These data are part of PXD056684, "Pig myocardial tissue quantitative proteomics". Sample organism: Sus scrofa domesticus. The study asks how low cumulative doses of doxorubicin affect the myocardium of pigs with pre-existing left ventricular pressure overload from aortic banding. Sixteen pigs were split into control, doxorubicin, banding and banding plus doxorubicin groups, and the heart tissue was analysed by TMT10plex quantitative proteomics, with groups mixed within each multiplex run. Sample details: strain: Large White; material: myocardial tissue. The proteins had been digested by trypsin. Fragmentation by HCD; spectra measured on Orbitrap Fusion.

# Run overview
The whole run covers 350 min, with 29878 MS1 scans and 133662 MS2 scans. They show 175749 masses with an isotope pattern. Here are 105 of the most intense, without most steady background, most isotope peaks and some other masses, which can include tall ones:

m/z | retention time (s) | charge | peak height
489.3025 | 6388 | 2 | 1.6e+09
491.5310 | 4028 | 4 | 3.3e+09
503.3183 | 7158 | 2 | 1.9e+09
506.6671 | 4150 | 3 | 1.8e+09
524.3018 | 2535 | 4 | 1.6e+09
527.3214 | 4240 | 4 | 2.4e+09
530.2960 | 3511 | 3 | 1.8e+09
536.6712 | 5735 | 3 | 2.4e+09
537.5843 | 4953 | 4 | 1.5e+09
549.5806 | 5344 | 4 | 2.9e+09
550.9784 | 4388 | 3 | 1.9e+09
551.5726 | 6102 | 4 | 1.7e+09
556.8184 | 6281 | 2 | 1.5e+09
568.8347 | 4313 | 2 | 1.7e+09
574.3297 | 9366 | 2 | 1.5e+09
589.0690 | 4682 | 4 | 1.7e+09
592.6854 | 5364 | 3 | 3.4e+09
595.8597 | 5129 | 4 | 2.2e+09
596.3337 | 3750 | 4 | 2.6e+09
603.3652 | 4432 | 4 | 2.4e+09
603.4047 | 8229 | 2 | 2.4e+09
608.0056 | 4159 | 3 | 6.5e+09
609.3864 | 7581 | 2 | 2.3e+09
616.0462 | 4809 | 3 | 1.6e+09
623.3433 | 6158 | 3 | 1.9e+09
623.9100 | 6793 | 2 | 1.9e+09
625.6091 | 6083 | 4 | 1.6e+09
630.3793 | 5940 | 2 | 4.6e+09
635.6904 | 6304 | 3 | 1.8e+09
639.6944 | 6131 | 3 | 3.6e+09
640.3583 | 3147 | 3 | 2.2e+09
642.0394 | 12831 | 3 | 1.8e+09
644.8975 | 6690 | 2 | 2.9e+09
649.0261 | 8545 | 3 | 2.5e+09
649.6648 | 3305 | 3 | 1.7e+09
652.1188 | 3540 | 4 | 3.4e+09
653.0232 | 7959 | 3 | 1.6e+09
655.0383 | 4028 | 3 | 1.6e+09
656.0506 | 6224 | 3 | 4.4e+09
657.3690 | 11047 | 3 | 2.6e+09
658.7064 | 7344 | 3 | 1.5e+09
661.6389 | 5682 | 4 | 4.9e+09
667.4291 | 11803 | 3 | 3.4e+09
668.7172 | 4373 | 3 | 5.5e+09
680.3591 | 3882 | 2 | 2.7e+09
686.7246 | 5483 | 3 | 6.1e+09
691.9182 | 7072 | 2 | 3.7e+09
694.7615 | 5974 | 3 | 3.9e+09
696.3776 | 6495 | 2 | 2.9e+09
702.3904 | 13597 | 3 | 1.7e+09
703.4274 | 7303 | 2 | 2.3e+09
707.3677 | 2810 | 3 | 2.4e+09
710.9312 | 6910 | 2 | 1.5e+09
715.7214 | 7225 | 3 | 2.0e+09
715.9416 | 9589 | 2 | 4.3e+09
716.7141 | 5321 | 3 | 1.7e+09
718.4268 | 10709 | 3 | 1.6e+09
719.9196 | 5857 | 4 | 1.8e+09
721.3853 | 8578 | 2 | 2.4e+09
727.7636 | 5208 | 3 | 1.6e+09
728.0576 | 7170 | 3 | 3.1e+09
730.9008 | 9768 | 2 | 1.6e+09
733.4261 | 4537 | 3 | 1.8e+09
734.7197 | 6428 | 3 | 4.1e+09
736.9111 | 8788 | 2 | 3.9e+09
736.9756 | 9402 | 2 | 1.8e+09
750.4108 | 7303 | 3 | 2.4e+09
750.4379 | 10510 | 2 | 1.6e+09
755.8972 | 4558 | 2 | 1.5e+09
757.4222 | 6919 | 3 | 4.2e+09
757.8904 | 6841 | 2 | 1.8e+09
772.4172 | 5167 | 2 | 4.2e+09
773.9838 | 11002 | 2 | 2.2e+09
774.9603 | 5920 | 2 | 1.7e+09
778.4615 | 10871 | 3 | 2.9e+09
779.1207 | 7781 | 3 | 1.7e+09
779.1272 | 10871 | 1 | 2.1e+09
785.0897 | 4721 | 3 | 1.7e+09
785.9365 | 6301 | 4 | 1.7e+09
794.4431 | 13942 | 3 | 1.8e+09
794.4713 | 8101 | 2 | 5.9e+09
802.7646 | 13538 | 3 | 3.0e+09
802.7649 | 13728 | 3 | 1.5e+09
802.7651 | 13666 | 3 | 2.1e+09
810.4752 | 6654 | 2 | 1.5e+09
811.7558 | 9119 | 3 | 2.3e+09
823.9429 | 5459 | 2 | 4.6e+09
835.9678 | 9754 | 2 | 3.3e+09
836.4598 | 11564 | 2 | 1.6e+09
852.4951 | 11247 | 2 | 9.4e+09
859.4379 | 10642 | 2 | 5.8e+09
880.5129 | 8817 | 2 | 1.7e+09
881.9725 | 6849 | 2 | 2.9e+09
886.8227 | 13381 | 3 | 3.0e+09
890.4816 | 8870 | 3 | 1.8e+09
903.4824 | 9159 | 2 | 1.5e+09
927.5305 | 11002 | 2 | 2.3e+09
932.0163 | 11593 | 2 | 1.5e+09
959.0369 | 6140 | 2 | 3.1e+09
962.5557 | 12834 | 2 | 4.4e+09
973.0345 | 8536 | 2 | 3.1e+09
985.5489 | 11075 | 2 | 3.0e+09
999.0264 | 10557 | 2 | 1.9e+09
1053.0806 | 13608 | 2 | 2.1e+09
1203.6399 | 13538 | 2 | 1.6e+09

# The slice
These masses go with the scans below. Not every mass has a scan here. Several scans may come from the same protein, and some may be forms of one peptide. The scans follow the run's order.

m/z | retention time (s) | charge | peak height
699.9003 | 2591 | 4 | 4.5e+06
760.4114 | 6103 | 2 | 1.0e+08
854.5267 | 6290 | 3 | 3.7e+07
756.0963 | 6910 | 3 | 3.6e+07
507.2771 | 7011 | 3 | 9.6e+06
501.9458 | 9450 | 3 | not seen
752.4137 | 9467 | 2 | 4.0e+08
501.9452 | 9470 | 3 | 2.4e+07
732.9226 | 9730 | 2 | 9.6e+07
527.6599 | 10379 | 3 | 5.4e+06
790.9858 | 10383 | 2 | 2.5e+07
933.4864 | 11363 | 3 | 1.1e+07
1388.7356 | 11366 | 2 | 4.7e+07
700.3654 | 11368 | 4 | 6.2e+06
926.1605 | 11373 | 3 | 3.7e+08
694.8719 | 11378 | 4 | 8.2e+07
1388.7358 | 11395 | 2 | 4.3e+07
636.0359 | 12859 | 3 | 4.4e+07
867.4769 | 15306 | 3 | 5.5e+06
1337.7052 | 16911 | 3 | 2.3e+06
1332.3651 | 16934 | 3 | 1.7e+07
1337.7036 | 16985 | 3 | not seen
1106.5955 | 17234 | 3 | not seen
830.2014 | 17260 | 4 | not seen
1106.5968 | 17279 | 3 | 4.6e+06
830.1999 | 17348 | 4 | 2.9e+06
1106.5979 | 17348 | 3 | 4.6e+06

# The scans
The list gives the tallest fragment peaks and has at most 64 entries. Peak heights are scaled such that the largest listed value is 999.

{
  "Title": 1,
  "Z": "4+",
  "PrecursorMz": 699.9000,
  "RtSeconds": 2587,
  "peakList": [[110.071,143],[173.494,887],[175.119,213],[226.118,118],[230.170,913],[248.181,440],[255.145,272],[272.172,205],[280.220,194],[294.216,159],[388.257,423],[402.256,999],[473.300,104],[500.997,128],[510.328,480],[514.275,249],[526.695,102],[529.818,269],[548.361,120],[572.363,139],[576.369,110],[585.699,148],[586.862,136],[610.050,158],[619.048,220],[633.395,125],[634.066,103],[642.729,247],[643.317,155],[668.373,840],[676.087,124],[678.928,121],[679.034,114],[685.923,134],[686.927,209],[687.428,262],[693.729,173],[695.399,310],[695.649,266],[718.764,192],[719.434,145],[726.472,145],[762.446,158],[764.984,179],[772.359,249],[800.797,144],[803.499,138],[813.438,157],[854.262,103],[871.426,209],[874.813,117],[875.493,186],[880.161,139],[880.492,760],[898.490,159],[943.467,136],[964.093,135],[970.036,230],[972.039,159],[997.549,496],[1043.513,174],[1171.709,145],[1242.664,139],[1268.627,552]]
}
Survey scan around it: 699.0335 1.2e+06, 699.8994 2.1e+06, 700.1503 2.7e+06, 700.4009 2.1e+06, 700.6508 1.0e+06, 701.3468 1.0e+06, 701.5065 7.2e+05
Potential peptides:
1. [+229.1629]-K[+229.1629]SEPTGIK[+229.1629]PQTAVEENQPR	near certain
Ions assigned: 402.256 = b3^2+; 230.170 = intact tag; 1268.627 = y11; 997.549 = y16^2+; 510.328 = b8^3+; 695.399 = parent-18^4+; 255.145 = y2-17; 529.818 = b6^2+; 695.649 = parent-17^4+; 772.359 = y6; 514.275 = y4; 642.729 = b12^3+; 619.048 = b11^3+; 175.119 = y1; 871.426 = y7; 272.172 = y2; 718.764 = b14^3+; 764.984 = b8^2+; 1043.513 = y9; 294.216 = b1^2+; 898.490 = y14^2+; 813.438 = y12^2+; 643.317 = y5; 726.472 = PTGIK[+229.1629] internal; 1171.709 = b7; 803.499 = b3; 226.118 = PQ internal

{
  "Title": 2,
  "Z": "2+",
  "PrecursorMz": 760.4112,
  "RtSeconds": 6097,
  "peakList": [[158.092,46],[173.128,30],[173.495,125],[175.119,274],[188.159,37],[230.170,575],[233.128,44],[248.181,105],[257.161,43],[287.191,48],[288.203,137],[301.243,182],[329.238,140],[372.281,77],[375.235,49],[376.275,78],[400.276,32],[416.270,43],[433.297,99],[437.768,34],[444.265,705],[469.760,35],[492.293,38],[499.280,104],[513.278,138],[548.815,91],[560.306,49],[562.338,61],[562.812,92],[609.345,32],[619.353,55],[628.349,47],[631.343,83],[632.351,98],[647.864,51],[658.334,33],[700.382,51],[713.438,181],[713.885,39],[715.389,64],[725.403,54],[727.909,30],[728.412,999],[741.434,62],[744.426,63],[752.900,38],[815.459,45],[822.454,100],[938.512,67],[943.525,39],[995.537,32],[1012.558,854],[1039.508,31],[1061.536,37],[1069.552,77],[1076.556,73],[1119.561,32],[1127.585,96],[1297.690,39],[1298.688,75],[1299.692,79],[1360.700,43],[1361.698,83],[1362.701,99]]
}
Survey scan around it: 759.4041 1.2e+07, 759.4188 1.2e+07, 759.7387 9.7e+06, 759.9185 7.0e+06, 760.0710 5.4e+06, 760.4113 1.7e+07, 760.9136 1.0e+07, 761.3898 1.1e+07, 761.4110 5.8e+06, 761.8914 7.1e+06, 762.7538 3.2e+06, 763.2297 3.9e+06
Potential peptides:
1. [+229.1629]-VDPSIM[+15.9949]GGMIVR	very likely
Ions assigned: 728.412 = parent-64^2+; 1012.558 = y10-64; 444.265 = b2; 230.170 = intact tag; 175.119 = y1; 301.243 = a1; 713.438 = a5; 329.238 = b1; 632.351 = y6; 1127.585 = y11-64; 1069.552 = b9-64; 1076.556 = y10; 938.512 = b8-64; 715.389 = y7-64; 741.434 = b5; 628.349 = b4; 158.092 = y1-17; 257.161 = y2-17; 416.270 = a2

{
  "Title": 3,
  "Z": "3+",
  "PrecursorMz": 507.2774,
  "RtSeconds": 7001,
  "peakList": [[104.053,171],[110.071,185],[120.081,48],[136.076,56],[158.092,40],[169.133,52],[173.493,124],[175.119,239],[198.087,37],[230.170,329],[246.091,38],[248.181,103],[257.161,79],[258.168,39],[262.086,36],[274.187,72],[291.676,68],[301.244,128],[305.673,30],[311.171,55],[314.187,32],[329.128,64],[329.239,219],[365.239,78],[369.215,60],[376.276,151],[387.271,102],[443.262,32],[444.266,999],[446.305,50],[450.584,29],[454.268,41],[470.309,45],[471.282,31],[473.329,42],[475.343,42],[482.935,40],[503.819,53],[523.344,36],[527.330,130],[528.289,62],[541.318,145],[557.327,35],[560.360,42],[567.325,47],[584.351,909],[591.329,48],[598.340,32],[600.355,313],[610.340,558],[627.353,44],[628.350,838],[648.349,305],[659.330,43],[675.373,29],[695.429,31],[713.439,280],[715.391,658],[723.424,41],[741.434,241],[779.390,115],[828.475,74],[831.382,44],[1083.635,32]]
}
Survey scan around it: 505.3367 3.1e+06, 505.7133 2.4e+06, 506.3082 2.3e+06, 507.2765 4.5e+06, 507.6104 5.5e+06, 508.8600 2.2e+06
The same neutral mass as scan 2, in a different charge state, but 15 min later. A modification may sit on another residue here, which would move the fragments between the two sites. Recurring here: scan 2's b1, b2, b4, b5 and y1.
Potential peptides:
1. [+229.1629]-VDPSIMGGM[+15.9949]IVR	near certain
Ions assigned: 444.266 = b2; 584.351 = y6-64; 628.350 = b4; 715.391 = y7-64; 610.340 = b4-18; 230.170 = intact tag; 600.355 = a4; 648.349 = y6; 713.439 = a5; 741.434 = b5; 175.119 = y1; 329.239 = b1; 104.053 = imm. M; 541.318 = b3; 527.330 = y5-64; 301.244 = a1; 779.390 = y7; 387.271 = y3; 257.161 = y2-17; 828.475 = y8-64; 274.187 = y2; 591.329 = y5; 470.309 = y4-64; 723.424 = b5-18; 158.092 = y1-17; 246.091 = MGG internal; 262.086 = GGM[+15.9949] internal

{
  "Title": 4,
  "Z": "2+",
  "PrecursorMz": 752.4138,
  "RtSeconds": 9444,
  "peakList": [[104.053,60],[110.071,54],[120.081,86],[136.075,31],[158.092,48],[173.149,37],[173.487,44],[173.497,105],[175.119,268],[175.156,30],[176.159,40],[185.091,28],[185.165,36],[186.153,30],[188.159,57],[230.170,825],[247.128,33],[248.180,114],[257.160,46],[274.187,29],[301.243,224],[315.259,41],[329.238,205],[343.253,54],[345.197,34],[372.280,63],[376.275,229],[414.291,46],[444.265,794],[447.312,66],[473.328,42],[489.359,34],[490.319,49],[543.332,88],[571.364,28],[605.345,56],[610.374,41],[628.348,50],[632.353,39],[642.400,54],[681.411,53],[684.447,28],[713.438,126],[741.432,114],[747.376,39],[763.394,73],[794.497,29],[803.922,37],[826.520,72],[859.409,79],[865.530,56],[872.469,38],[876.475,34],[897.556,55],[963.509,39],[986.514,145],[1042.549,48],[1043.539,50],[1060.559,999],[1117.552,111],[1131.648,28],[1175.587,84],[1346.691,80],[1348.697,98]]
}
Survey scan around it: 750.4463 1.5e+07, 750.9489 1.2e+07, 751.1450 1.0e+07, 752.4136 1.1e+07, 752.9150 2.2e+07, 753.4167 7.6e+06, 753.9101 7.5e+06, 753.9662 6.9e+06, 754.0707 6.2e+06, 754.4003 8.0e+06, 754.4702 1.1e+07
Against scan 2, this peptide measures about 15.99 Da lighter. Shared peaks include that scan's b1, b2, b4, b5, y1 and y6. Moved by the same mass: that scan's y10 to 1060.559.
Potential peptides:
1. [+229.1629]-VDPSIMGGMIVR	near certain
Ions assigned: 1060.559 = y10; 230.170 = intact tag; 444.265 = b2; 175.119 = y1; 301.243 = a1; 329.238 = b1; 986.514 = b8; 713.438 = a5; 741.432 = b5; 1117.552 = b9; 1175.587 = y11; 763.394 = y7; 104.053 = imm. M; 1043.539 = y10-17; 628.348 = b4; 1042.549 = y10-18; 158.092 = y1-17; 257.160 = y2-17; 632.353 = y6; 963.509 = y9; 872.469 = b6; 876.475 = y8; 274.187 = y2; 185.091 = PS internal

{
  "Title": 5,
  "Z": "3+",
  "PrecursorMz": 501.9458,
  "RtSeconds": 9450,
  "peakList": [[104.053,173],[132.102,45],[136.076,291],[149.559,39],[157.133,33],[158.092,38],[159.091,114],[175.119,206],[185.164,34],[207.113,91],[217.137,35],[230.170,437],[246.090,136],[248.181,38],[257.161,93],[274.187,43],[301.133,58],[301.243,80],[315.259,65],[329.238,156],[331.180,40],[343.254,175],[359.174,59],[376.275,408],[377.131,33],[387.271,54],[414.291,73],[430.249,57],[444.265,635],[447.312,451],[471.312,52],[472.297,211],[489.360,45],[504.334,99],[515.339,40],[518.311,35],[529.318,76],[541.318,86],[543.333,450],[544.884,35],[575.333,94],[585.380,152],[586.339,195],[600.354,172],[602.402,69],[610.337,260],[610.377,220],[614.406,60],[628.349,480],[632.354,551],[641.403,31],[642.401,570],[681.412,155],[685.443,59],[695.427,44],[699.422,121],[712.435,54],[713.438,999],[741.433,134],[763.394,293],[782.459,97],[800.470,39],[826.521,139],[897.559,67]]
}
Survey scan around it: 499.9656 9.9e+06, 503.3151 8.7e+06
The same neutral mass as scan 4, in a different charge state and at about the same time. Recurring here: that scan's b1, b2, b4, b5, y1, y2, y6 and y7.
Potential peptides:
1. [+229.1629]-VDPSIMGGMIVR	near certain
Ions assigned: 713.438 = a5; 444.265 = b2; 632.354 = y6; 628.349 = b4; 230.170 = intact tag; 763.394 = y7; 610.337 = b4-18; 175.119 = y1; 104.053 = imm. M; 600.354 = a4; 329.238 = b1; 246.090 = MGG internal; 741.433 = b5; 575.333 = y5; 257.161 = y2-17; 541.318 = b3; 301.243 = a1; 359.174 = IMGG internal; 387.271 = y3; 274.187 = y2; 158.092 = y1-17; 518.311 = y4; 377.131 = MGGM internal

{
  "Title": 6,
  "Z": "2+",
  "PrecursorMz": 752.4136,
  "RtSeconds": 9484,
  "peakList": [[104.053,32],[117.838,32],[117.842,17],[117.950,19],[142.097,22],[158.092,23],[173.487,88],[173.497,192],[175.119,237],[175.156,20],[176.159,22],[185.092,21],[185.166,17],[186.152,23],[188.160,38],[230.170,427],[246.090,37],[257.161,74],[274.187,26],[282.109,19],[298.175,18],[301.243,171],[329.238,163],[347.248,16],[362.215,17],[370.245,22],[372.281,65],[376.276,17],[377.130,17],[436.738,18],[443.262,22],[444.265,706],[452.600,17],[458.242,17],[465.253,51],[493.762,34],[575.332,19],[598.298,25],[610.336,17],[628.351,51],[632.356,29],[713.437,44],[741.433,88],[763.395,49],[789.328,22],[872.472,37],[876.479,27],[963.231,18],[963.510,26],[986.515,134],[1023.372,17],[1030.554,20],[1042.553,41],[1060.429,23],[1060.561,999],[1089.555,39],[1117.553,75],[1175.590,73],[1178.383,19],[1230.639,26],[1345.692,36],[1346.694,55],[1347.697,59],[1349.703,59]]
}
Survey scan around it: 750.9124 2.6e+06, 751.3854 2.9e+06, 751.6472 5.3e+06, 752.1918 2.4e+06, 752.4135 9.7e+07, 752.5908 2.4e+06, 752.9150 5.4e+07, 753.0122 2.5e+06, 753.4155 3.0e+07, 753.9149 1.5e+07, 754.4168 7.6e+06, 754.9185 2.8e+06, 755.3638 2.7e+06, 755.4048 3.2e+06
Same precursor as scan 4. Recurring here: that scan's y1, y2, y6, y7, y8, y9, y10 and y11.
Potential peptides:
1. [+229.1629]-VDPSIMGGMIVR	near certain
Ions assigned: 1060.561 = y10; 444.265 = b2; 230.170 = intact tag; 175.119 = y1; 301.243 = a1; 329.238 = b1; 986.515 = b8; 741.433 = b5; 1117.553 = b9; 257.161 = y2-17; 1175.590 = y11; 628.351 = b4; 763.395 = y7; 713.437 = a5; 1042.553 = y10-18; 1089.555 = a9; 246.090 = MGG internal; 872.472 = b6; 104.053 = imm. M; 632.356 = y6; 876.479 = y8; 963.510 = y9; 274.187 = y2; 1230.639 = b10; 158.092 = y1-17; 370.245 = y3-17; 185.092 = PS internal; 575.332 = y5; 298.175 = PSI internal; 377.130 = MGGM internal; 610.336 = b4-18

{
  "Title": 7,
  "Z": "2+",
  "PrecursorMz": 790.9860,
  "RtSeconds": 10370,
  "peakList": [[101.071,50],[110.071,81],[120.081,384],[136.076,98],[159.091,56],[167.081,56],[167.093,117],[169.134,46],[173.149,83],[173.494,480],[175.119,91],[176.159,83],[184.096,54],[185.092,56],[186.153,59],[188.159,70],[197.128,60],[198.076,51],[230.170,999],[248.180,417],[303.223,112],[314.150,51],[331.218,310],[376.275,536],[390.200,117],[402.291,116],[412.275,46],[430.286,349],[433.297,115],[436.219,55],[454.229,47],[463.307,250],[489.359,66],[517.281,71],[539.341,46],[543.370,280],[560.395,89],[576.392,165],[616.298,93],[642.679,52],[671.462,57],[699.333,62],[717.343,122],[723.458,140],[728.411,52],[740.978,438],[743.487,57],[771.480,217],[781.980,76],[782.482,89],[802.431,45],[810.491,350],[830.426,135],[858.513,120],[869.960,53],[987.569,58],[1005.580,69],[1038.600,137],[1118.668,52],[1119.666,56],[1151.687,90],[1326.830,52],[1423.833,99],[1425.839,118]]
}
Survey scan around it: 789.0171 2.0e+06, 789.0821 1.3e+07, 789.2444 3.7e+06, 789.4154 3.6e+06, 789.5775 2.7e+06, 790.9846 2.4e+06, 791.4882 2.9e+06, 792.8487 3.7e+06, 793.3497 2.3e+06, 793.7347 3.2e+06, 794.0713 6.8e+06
Potential peptides:
1. [+229.1629]-TVLK[+100.0160]SFLSK[+229.1629]	very likely
Ions assigned: 230.170 = intact tag; 376.275 = y1; 120.081 = imm. F; 810.491 = y5; 430.286 = b2; 331.218 = b1; 543.370 = b3; 463.307 = y2; 771.480 = b4; 576.392 = y3; 723.458 = y4; 1038.600 = y6; 858.513 = b5; 402.291 = a2; 303.223 = a1; 1151.687 = y7; 782.482 = parent-18^2+ M+1; 781.980 = parent-18^2+; 1005.580 = b6; 987.569 = b6-18; 743.487 = a4; 1119.666 = b7 M+1; 1118.668 = b7; 412.275 = b2-18

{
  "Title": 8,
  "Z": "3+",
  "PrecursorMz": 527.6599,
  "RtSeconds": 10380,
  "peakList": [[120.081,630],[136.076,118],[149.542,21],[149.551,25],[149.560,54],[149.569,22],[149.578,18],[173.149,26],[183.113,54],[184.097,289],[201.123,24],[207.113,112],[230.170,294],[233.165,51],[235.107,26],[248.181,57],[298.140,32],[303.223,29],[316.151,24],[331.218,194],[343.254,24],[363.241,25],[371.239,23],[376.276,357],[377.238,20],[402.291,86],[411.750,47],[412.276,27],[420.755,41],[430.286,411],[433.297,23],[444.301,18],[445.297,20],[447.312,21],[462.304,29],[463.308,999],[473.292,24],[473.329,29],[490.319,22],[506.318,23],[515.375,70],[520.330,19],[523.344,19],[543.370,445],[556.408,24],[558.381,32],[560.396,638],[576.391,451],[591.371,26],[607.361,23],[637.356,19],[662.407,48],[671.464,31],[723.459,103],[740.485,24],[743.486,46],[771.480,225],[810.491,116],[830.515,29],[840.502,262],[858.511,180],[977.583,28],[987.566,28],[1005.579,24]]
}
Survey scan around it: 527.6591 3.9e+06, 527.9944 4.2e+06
The same neutral mass as scan 7, at another charge and at about the same time. Recurring here: that scan's b4, b5, b6, y1, y2, y3, y4 and y5.
Potential peptides:
1. [+229.1629]-TVLK[+100.0160]SFLSK[+229.1629]	very likely
Ions assigned: 463.308 = y2; 120.081 = imm. F; 576.391 = y3; 543.370 = b3; 430.286 = b2; 376.276 = y1; 230.170 = intact tag; 840.502 = b5-18; 771.480 = b4; 331.218 = b1; 858.511 = b5; 810.491 = y5; 207.113 = SF-28 internal; 723.459 = y4; 402.291 = a2; 515.375 = a3; 183.113 = LS-18 internal; 743.486 = a4; 420.755 = b5-18^2+; 298.140 = K[+100.0160]S-18 internal; 558.381 = y3-18; 830.515 = a5; 303.223 = a1; 977.583 = a6; 987.566 = b6-18; 412.276 = b2-18; 235.107 = SF internal; 1005.579 = b6; 316.151 = K[+100.0160]S internal; 201.123 = LS internal; 445.297 = y2-18; 377.238 = b4-18^2+

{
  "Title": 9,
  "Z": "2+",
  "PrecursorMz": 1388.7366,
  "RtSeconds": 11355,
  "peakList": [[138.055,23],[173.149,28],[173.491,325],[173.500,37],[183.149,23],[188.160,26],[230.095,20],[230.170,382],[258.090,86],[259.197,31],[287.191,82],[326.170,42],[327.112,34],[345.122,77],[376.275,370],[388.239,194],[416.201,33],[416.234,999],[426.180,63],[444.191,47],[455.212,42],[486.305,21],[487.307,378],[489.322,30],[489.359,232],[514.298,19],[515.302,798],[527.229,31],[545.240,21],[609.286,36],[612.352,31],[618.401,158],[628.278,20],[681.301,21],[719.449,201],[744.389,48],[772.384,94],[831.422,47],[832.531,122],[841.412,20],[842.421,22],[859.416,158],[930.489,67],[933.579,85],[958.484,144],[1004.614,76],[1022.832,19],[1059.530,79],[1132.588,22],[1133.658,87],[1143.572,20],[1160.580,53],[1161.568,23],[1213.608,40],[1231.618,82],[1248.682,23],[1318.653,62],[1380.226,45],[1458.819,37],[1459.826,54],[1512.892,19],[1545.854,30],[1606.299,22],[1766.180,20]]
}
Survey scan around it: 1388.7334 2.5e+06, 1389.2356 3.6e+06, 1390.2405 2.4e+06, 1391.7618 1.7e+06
Potential peptides:
1. [+229.1629]-GEVPC[+57.0215]SVTTASPLDEATLTELK[+229.1629]	near certain
Ions assigned: 416.234 = b2; 515.302 = b3; 230.170 = intact tag; 487.307 = a3; 376.275 = y1; 489.359 = y2; 719.449 = y4; 388.239 = a2; 859.416 = b6; 618.401 = y3; 958.484 = b7; 832.531 = y5; 772.384 = b5; 1133.658 = y8; 258.090 = PC[+57.0215] internal; 933.579 = y6; 1231.618 = b10; 287.191 = b1; 1059.530 = b8; 345.122 = PC[+57.0215]S internal; 1004.614 = y7; 930.489 = a7; 1318.653 = b11; 1459.826 = y11 M+1; 1160.580 = b9; 744.389 = a5; 444.191 = VPC[+57.0215]S internal; 831.422 = a6; 1380.226 = parent-17^2+; 326.170 = EVP internal; 455.212 = PLDE internal; 1213.608 = b10-18; 1458.819 = y11; 327.112 = PC[+57.0215]S-18 internal; 612.352 = b4; 259.197 = a1; 1545.854 = y12; 1248.682 = y9; 1132.588 = a9; 545.240 = PC[+57.0215]SVT internal; 230.095 = PC[+57.0215]-28 internal; 841.412 = b6-18

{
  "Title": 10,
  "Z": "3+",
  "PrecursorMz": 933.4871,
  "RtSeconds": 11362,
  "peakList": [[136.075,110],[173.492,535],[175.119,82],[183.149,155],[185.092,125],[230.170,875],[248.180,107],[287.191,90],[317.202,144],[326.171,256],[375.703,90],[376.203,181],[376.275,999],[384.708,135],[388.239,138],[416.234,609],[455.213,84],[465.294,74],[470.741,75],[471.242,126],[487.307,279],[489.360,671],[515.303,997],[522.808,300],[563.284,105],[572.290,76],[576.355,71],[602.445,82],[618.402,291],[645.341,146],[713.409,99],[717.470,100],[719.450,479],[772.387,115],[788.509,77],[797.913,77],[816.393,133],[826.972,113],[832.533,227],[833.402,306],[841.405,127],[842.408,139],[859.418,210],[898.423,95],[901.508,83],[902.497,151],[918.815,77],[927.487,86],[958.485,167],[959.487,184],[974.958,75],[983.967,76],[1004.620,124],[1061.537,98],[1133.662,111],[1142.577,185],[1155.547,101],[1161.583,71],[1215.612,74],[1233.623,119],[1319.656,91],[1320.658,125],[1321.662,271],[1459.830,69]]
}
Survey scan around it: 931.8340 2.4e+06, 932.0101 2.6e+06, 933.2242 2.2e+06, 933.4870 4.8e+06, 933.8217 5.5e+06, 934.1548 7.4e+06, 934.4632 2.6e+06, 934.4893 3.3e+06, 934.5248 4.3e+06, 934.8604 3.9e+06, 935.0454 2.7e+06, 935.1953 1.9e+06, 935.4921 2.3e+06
Compared with scan 9, the neutral mass is about 21.98 Da heavier. Recurring here: that scan's b7, y1, y2, y3, y4, y5, y7 and y8.
Potential peptides:
1. [+229.1629]-GEVPC[+57.0215]SVTTASPLDEATLTELK[+229.1629] with a sodium ion in place of a proton (+21.982 Da) (unlocalised)	very likely
Ions assigned: 376.275 = y1; 515.303 = b3; 230.170 = intact tag; 489.360 = y2; 416.234 = b2; 719.450 = y4; 618.402 = y3; 487.307 = a3; 326.171 = EVP internal; 832.533 = y5; 859.418 = b6; 1142.577 = y19^2+; 959.487 = b7 M+1; 958.485 = b7; 388.239 = a2; 841.405 = b6-18; 185.092 = SP internal; 1004.620 = y7; 772.387 = b5; 1133.662 = y8; 287.191 = b1; 927.487 = parent-18^3+

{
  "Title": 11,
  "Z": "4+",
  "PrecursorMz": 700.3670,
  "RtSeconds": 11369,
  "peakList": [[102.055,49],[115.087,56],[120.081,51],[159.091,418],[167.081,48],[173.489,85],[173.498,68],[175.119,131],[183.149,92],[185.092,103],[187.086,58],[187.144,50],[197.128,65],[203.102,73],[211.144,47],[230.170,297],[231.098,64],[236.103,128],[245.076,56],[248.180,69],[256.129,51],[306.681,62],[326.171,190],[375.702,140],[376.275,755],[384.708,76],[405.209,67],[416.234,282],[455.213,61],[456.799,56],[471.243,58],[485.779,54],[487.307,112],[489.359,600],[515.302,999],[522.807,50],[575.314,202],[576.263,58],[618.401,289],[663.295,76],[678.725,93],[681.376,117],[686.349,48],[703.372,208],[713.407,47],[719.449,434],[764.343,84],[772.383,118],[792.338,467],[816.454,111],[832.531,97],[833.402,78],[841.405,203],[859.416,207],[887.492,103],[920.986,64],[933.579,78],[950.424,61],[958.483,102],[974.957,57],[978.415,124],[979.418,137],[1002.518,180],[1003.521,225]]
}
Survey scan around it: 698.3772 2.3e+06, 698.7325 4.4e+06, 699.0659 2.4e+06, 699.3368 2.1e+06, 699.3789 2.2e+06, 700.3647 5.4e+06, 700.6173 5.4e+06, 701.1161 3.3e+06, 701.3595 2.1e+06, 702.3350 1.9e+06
The same neutral mass as scan 10, in a different charge state and at about the same time. The peaks in common include scan 10's b5, b6, b7, y1, y2, y3, y4 and y5.
Potential peptides:
1. [+229.1629]-GEVPC[+57.0215]SVTTASPLDEATLTELK[+229.1629] with a sodium ion in place of a proton (+21.982 Da) (unlocalised)	very likely
Ions assigned: 515.302 = b3; 376.275 = y1; 489.359 = y2; 719.449 = y4; 230.170 = intact tag; 618.401 = y3; 416.234 = b2; 859.416 = b6; 841.405 = b6-18; 326.171 = EVP internal; 772.383 = b5; 487.307 = a3; 185.092 = SP internal; 958.483 = b7; 832.531 = y5; 183.149 = PL-28 internal; 933.579 = y6; 203.102 = TT internal; 197.128 = VP internal; 920.986 = y15^2+; 231.098 = TE internal; 256.129 = ASP internal; 102.055 = imm. E; 167.081 = SP-18 internal; 211.144 = PL internal

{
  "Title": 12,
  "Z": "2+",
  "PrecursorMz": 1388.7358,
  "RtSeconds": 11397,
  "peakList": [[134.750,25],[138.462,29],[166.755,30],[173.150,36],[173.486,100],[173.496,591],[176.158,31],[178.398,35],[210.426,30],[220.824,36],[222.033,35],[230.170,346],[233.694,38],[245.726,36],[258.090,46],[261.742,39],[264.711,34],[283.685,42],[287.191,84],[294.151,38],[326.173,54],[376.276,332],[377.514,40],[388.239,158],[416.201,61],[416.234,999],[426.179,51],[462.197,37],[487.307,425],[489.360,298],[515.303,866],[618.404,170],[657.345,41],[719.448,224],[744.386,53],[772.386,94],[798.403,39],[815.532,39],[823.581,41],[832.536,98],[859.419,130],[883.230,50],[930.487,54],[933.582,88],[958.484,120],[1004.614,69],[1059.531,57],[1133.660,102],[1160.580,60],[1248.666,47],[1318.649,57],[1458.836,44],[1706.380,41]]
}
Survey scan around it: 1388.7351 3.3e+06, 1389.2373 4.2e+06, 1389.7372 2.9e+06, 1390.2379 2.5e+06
Same precursor as scan 9. The peaks in common include that scan's y2, y3, y4, y5, y6, y7, y8 and y11.
Potential peptides:
1. [+229.1629]-GEVPC[+57.0215]SVTTASPLDEATLTELK[+229.1629]	near certain
Ions assigned: 416.234 = b2; 515.303 = b3; 487.307 = a3; 230.170 = intact tag; 376.276 = y1; 489.360 = y2; 719.448 = y4; 618.404 = y3; 388.239 = a2; 859.419 = b6; 958.484 = b7; 1133.660 = y8; 832.536 = y5; 772.386 = b5; 933.582 = y6; 287.191 = b1; 1004.614 = y7; 1160.580 = b9; 1318.649 = b11; 1059.531 = b8; 326.173 = EVP internal; 930.487 = a7; 744.386 = a5; 258.090 = PC[+57.0215] internal; 1458.836 = y11

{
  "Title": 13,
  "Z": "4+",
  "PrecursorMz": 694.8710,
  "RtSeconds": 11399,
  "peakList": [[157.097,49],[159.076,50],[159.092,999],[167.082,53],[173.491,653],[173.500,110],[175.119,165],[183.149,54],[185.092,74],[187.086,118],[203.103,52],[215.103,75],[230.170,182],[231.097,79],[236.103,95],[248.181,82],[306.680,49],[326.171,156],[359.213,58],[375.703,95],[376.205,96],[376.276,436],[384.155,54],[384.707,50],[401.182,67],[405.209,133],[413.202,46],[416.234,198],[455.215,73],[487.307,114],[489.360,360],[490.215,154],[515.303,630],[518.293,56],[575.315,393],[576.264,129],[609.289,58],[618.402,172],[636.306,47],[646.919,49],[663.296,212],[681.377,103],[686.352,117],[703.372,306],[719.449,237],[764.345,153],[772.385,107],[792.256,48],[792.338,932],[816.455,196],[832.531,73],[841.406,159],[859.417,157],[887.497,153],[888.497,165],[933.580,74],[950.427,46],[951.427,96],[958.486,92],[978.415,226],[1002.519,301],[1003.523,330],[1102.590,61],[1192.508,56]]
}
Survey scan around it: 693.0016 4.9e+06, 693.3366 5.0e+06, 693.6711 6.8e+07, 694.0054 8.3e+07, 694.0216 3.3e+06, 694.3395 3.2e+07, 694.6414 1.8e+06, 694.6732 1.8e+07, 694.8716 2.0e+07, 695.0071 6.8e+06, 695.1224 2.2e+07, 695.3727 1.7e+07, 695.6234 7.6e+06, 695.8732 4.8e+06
Same neutral mass as scan 12, at another charge and at about the same time. Shared peaks include that scan's b6, b7, y1, y2, y3, y4, y5 and y6.
Potential peptides:
1. [+229.1629]-GEVPC[+57.0215]SVTTASPLDEATLTELK[+229.1629]	near certain
Ions assigned: 515.303 = b3; 376.276 = y1; 489.360 = y2; 719.449 = y4; 416.234 = b2; 230.170 = intact tag; 618.402 = y3; 841.406 = b6-18; 859.417 = b6; 326.171 = EVP internal; 487.307 = a3; 772.385 = b5; 958.486 = b7; 933.580 = y6; 832.531 = y5; 455.215 = PLDE internal; 413.202 = SPLD internal
Looks chimeric with: [+229.1629]-EGC[+57.0215]SEWVDALQGLTER, 3+, precursor 693.67. Ions: 175.119 = y1; 405.209 = y3; 518.293 = y4; 575.315 = y5; 576.264 = b3; 663.296 = b4; 703.372 = y6; 792.338 = b5; 816.455 = y7; 887.497 = y8; 978.415 = b6; 1002.519 = y9; 1192.508 = b8

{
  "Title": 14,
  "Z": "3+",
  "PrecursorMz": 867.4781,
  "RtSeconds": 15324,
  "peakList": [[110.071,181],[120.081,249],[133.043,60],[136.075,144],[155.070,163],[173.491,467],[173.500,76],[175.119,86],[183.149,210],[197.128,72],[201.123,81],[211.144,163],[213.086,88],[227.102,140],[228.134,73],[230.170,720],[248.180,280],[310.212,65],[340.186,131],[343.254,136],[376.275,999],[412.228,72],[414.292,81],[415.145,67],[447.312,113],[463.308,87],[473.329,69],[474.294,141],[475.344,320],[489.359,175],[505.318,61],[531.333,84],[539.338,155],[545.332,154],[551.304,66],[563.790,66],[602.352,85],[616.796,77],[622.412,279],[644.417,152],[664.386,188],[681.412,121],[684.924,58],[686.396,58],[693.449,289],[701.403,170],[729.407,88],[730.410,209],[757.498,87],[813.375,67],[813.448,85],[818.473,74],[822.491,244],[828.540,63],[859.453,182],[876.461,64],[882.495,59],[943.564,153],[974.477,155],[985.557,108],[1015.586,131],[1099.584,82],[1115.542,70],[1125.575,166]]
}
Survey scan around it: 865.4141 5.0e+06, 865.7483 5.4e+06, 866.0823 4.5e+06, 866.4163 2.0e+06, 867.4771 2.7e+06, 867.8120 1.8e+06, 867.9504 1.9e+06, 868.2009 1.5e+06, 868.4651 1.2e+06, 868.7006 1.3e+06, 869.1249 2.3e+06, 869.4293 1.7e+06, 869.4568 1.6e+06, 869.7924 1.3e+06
Potential peptides:
1. [+229.1629]-TTVLLADINDFSTVNDIYK[+229.1629]	very likely
Ions assigned: 376.275 = y1; 230.170 = intact tag; 120.081 = imm. F; 539.338 = y2; 943.564 = b7; 644.417 = b4; 136.075 = imm. Y; 757.498 = b5; 531.333 = b3; 828.540 = b6

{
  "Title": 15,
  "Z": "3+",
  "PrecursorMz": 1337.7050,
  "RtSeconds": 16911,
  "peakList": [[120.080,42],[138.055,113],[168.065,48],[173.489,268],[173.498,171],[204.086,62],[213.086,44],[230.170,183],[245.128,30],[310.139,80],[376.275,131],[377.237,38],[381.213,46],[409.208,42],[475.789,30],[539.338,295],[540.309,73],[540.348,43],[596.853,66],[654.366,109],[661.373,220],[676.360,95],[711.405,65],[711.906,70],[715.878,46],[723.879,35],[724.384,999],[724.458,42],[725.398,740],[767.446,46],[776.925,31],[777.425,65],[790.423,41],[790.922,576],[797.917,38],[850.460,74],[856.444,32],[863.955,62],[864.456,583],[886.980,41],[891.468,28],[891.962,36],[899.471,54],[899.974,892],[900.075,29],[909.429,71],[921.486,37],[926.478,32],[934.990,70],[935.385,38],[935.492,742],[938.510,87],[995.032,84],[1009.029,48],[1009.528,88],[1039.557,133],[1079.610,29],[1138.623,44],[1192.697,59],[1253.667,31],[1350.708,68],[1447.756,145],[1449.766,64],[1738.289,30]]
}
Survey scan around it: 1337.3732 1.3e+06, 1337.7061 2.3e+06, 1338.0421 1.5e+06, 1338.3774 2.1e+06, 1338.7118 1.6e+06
Potential peptides:
1. [+229.1629]-FDK[+229.1629]TELDDNHM[+15.9949]VVRNDGILQEVHHTSEK[+229.1629] with an M+1 precursor	toss-up
Ions assigned: 230.170 = intact tag; 376.275 = y1; 654.366 = b7^2+; 540.309 = b5^2+; 596.853 = b6^2+; 1192.697 = b6; 120.080 = imm. F; 377.237 = b1; 475.789 = b4^2+; 1079.610 = b5

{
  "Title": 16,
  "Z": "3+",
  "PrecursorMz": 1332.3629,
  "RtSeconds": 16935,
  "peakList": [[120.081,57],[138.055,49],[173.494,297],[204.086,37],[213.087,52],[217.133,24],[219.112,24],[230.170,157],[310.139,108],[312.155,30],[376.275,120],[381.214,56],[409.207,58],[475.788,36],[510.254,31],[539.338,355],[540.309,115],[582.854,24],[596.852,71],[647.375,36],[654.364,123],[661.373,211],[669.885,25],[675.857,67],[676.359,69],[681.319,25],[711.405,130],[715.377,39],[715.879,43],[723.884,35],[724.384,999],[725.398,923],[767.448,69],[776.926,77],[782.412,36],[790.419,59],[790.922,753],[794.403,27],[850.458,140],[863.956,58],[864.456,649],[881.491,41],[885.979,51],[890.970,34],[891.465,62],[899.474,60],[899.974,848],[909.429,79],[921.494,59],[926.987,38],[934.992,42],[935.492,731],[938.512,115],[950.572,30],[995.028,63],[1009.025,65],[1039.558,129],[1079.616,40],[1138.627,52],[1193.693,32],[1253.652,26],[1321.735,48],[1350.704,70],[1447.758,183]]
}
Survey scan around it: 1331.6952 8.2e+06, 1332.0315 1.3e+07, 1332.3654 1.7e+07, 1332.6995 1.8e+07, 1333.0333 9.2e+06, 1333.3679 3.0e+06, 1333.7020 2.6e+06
Potential peptides:
1. [+229.1629]-FDK[+229.1629]TELDDNHMVVRNDGILQEVHHTSEK[+229.1629] with an M+1 precursor	toss-up
Ions assigned: 230.170 = intact tag; 654.364 = b7^2+; 376.275 = y1; 540.309 = b5^2+; 596.852 = b6^2+; 120.081 = imm. F; 1079.616 = b5; 475.788 = b4^2+; 950.572 = b4

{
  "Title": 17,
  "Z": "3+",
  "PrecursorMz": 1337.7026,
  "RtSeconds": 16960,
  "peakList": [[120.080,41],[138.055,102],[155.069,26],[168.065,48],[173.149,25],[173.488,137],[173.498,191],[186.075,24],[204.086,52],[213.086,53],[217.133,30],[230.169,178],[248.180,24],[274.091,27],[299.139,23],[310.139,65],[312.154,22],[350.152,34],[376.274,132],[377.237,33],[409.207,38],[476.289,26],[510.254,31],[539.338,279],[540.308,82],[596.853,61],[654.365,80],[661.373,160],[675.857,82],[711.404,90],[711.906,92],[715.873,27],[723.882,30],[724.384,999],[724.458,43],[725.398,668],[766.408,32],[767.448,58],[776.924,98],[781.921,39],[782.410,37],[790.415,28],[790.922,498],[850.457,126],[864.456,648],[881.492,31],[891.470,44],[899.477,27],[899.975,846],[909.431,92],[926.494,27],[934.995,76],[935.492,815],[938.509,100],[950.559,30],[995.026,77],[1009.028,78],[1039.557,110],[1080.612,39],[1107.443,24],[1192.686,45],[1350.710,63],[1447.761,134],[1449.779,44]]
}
Potential peptides:
1. [+229.1629]-FDK[+229.1629]TELDDNHM[+15.9949]VVRNDGILQEVHHTSEK[+229.1629] with an M+1 precursor	long shot
Ions assigned: 230.169 = intact tag; 376.274 = y1; 540.308 = b5^2+; 654.365 = b7^2+; 596.853 = b6^2+; 1192.686 = b6; 120.080 = imm. F; 377.237 = b1; 950.559 = b4

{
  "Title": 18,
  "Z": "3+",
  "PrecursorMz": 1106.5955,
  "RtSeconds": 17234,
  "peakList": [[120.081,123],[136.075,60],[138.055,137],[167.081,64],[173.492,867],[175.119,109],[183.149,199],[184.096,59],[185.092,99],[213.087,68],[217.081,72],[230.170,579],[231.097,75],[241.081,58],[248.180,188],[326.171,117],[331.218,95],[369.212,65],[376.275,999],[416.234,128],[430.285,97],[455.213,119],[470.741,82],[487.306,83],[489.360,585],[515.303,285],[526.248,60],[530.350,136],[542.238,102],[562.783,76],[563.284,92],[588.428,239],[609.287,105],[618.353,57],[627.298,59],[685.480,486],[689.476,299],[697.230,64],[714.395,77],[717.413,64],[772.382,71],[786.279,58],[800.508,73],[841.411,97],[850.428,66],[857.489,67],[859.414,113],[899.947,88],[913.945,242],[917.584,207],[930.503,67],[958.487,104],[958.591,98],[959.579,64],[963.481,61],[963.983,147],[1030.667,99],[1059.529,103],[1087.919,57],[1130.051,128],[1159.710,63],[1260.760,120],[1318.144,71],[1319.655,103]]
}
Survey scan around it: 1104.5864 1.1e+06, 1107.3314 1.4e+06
Relative to scan 9, this peptide measures about 541.31 Da heavier. Recurring here: that scan's b2, b3, b5, b6, b7, b8, y1 and y2. Moved by the same mass: that scan's y3 to 1159.710 (y7 here), y4 to 1260.760 (y8 here).
Potential peptides:
1. [+229.1629]-GEVPC[+57.0215]SVTTASPLDEATLTELK[+100.0160]TVLK[+229.1629]	very likely
Ions assigned: 376.275 = y1; 489.360 = y2; 230.170 = intact tag; 689.476 = y4; 515.303 = b3; 588.428 = y3; 917.584 = y5; 416.234 = b2; 1260.760 = y8; 455.213 = PLDE internal; 326.171 = EVP internal; 859.414 = b6; 958.487 = b7; 1059.529 = b8; 1030.667 = y6; 841.411 = b6-18; 487.306 = a3; 772.382 = b5; 369.212 = ASPL internal; 1159.710 = y7; 526.248 = PLDEA internal; 627.298 = PLDEAT internal

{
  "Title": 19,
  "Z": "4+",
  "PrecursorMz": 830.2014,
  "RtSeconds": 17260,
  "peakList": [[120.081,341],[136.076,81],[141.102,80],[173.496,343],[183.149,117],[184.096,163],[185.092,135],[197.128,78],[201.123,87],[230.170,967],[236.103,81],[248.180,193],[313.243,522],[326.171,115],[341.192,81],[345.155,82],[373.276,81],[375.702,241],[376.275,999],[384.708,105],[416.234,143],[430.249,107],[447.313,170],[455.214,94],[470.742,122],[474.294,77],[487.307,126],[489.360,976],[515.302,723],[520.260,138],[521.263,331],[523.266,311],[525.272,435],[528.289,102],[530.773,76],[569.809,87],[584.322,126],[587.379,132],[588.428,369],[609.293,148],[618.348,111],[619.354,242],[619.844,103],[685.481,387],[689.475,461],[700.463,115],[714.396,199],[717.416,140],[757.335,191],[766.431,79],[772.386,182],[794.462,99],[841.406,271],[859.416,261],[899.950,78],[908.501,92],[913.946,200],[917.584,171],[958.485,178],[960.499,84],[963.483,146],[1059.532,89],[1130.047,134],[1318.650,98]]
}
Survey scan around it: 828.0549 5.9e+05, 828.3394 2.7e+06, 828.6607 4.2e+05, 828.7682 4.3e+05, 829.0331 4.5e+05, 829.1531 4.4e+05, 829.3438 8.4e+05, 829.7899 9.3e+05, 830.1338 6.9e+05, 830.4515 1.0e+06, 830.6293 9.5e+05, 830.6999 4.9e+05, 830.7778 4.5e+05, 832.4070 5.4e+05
Potential peptides:
1. [+229.1629]-GEVPC[+57.0215]SVTTASPLDEATLTELK[+100.0160]TVLK[+229.1629]	toss-up
Ions assigned: 376.275 = y1; 489.360 = y2; 230.170 = intact tag; 515.302 = b3; 689.475 = y4; 588.428 = y3; 841.406 = b6-18; 859.416 = b6; 772.386 = b5; 958.485 = b7; 917.584 = y5; 416.234 = b2; 487.307 = a3; 326.171 = EVP internal; 1318.650 = b11; 455.214 = PLDE internal; 1059.532 = b8

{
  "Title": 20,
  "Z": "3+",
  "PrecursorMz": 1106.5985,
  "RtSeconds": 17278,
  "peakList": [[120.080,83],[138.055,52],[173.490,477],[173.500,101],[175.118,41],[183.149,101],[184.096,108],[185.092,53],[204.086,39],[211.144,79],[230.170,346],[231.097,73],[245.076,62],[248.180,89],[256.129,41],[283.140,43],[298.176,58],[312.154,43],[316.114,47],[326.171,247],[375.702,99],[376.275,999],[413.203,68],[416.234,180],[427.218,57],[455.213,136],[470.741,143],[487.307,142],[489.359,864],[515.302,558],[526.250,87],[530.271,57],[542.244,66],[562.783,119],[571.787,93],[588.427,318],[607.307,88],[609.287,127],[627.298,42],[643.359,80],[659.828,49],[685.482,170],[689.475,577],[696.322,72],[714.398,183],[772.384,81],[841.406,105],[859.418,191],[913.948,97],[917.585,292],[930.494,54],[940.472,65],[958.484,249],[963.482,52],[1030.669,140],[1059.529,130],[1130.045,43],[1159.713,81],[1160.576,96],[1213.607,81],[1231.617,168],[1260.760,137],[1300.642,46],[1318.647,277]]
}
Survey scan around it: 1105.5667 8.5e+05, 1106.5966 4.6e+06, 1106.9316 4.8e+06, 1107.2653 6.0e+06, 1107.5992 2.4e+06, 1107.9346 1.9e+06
The same precursor as scan 18. Recurring here: that scan's y1, y2, y3, y4, y5, y6, y7 and y8.
Potential peptides:
1. [+229.1629]-GEVPC[+57.0215]SVTTASPLDEATLTELK[+100.0160]TVLK[+229.1629]	very likely
Ions assigned: 376.275 = y1; 489.359 = y2; 689.475 = y4; 515.302 = b3; 230.170 = intact tag; 588.427 = y3; 917.585 = y5; 1318.647 = b11; 958.484 = b7; 326.171 = EVP internal; 859.418 = b6; 416.234 = b2; 1231.617 = b10; 487.307 = a3; 1030.669 = y6; 1260.760 = y8; 455.213 = PLDE internal; 1059.529 = b8; 841.406 = b6-18; 183.149 = PL-28 internal; 1160.576 = b9; 526.250 = PLDEA internal; 1159.713 = y7; 772.384 = b5; 1213.607 = b10-18; 211.144 = PL internal; 231.097 = TE internal; 413.203 = SPLD internal; 940.472 = b7-18; 245.076 = DE internal; 298.176 = SPL internal; 930.494 = a7; 185.092 = SP internal; 316.114 = DEA internal; 1300.642 = b11-18; 627.298 = PLDEAT internal; 256.129 = ASP internal

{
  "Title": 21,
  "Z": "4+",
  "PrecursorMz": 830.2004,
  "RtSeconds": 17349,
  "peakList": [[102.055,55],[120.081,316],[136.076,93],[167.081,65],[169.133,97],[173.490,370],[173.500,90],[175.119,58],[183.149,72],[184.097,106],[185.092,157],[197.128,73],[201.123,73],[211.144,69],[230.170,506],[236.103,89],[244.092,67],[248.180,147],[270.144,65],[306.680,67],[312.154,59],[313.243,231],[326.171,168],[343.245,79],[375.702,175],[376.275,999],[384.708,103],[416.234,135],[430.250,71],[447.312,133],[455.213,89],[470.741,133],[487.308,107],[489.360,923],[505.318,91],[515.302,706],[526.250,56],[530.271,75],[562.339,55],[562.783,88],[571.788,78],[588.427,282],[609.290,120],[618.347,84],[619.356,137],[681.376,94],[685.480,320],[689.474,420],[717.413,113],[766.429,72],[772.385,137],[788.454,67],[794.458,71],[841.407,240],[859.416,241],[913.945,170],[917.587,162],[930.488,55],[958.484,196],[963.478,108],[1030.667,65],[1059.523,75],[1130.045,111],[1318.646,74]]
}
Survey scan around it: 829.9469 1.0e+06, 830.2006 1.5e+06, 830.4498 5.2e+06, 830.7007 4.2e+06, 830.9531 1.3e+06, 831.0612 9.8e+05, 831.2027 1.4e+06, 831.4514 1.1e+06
Same neutral mass as scan 20, in a different charge state. The peaks in common include scan 20's b8, b11, y1, y2, y3, y4, y5 and y6.
Potential peptides:
1. [+229.1629]-GEVPC[+57.0215]SVTTASPLDEATLTELK[+100.0160]TVLK[+229.1629]	very likely
Ions assigned: 376.275 = y1; 489.360 = y2; 515.302 = b3; 230.170 = intact tag; 689.474 = y4; 588.427 = y3; 859.416 = b6; 841.407 = b6-18; 958.484 = b7; 326.171 = EVP internal; 917.587 = y5; 185.092 = SP internal; 772.385 = b5; 416.234 = b2; 487.308 = a3; 169.133 = VP-28 internal; 455.213 = PLDE internal; 1059.523 = b8; 1318.646 = b11; 201.123 = VT internal; 197.128 = VP internal; 183.149 = PL-28 internal; 211.144 = PL internal; 167.081 = SP-18 internal; 1030.667 = y6; 526.250 = PLDEA internal; 930.488 = a7; 102.055 = imm. E

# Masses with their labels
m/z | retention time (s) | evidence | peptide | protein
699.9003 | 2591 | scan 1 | [+229.1629]-K[+229.1629]SEPTGIK[+229.1629]PQTAVEENQPR | Small ribosomal subunit protein mS23 (A0A8D1QXS4)
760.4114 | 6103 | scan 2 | [+229.1629]-VDPSIM[+15.9949]GGMIVR | ATP5PO
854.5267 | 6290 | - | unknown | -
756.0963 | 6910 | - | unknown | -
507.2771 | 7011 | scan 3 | [+229.1629]-VDPSIMGGM[+15.9949]IVR | ATP5PO
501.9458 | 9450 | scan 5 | [+229.1629]-VDPSIMGGMIVR | ATP5PO
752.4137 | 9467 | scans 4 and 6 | [+229.1629]-VDPSIMGGMIVR | ATP5PO
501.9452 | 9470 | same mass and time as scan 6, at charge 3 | [+229.1629]-VDPSIMGGMIVR | ATP5PO
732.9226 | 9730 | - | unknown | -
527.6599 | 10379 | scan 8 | [+229.1629]-TVLK[+100.0160]SFLSK[+229.1629] | ATP5PO
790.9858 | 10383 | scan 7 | [+229.1629]-TVLK[+100.0160]SFLSK[+229.1629] | ATP5PO
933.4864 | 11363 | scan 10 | [+229.1629]-GEVPC[+57.0215]SVTTASPLDEATLTELK[+229.1629], carrying a sodium ion in place of a proton (+21.982 Da) at an undetermined site | ATP5PO
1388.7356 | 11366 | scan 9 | [+229.1629]-GEVPC[+57.0215]SVTTASPLDEATLTELK[+229.1629] | ATP5PO
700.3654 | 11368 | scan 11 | [+229.1629]-GEVPC[+57.0215]SVTTASPLDEATLTELK[+229.1629] with a sodium ion in place of a proton (+21.982 Da) (unlocalised) | ATP5PO
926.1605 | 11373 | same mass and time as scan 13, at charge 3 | [+229.1629]-GEVPC[+57.0215]SVTTASPLDEATLTELK[+229.1629] | ATP5PO
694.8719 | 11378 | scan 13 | [+229.1629]-GEVPC[+57.0215]SVTTASPLDEATLTELK[+229.1629] | ATP5PO
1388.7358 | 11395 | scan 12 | [+229.1629]-GEVPC[+57.0215]SVTTASPLDEATLTELK[+229.1629] | ATP5PO
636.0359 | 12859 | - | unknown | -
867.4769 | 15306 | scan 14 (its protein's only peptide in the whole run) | [+229.1629]-TTVLLADINDFSTVNDIYK[+229.1629] | RIDA (rests on one peptide)
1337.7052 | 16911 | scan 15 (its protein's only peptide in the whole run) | [+229.1629]-FDK[+229.1629]TELDDNHM[+15.9949]VVRNDGILQEVHHTSEK[+229.1629] with an M+1 precursor (only a guess) | Telomere-associated protein RIF1 (A0A8D1CJA8), if the peptide is right (rests on one peptide)
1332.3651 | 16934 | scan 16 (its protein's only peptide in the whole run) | [+229.1629]-FDK[+229.1629]TELDDNHMVVRNDGILQEVHHTSEK[+229.1629] with an M+1 precursor (uncertain) | Telomere-associated protein RIF1 (A0A8D1CJA8), if the peptide is right (rests on one peptide)
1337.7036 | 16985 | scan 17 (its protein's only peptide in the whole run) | [+229.1629]-FDK[+229.1629]TELDDNHM[+15.9949]VVRNDGILQEVHHTSEK[+229.1629] with an M+1 precursor (only a guess) | Telomere-associated protein RIF1 (A0A8D1CJA8), if the peptide is right (rests on one peptide)
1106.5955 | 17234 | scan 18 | [+229.1629]-GEVPC[+57.0215]SVTTASPLDEATLTELK[+100.0160]TVLK[+229.1629] | ATP5PO
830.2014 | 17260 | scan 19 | [+229.1629]-GEVPC[+57.0215]SVTTASPLDEATLTELK[+100.0160]TVLK[+229.1629] (only a guess) | ATP5PO, if the peptide is right
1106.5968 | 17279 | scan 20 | [+229.1629]-GEVPC[+57.0215]SVTTASPLDEATLTELK[+100.0160]TVLK[+229.1629] | ATP5PO
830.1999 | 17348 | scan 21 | [+229.1629]-GEVPC[+57.0215]SVTTASPLDEATLTELK[+100.0160]TVLK[+229.1629] | ATP5PO
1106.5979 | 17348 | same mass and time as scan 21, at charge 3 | [+229.1629]-GEVPC[+57.0215]SVTTASPLDEATLTELK[+100.0160]TVLK[+229.1629] | ATP5PO

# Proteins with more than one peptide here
- Scans 2, 3, 4, 5, 6, 7, 8, 9, 10, 11, 12, 13, 18, 20 and 21: 4 peptides of ATP synthase peripheral stalk subunit OSCP, mitochondrial (ATP5PO, Q2EN81). These scans cover residues 137-167 and 177-188 of its 213 residues. Scan 19 may belong here too.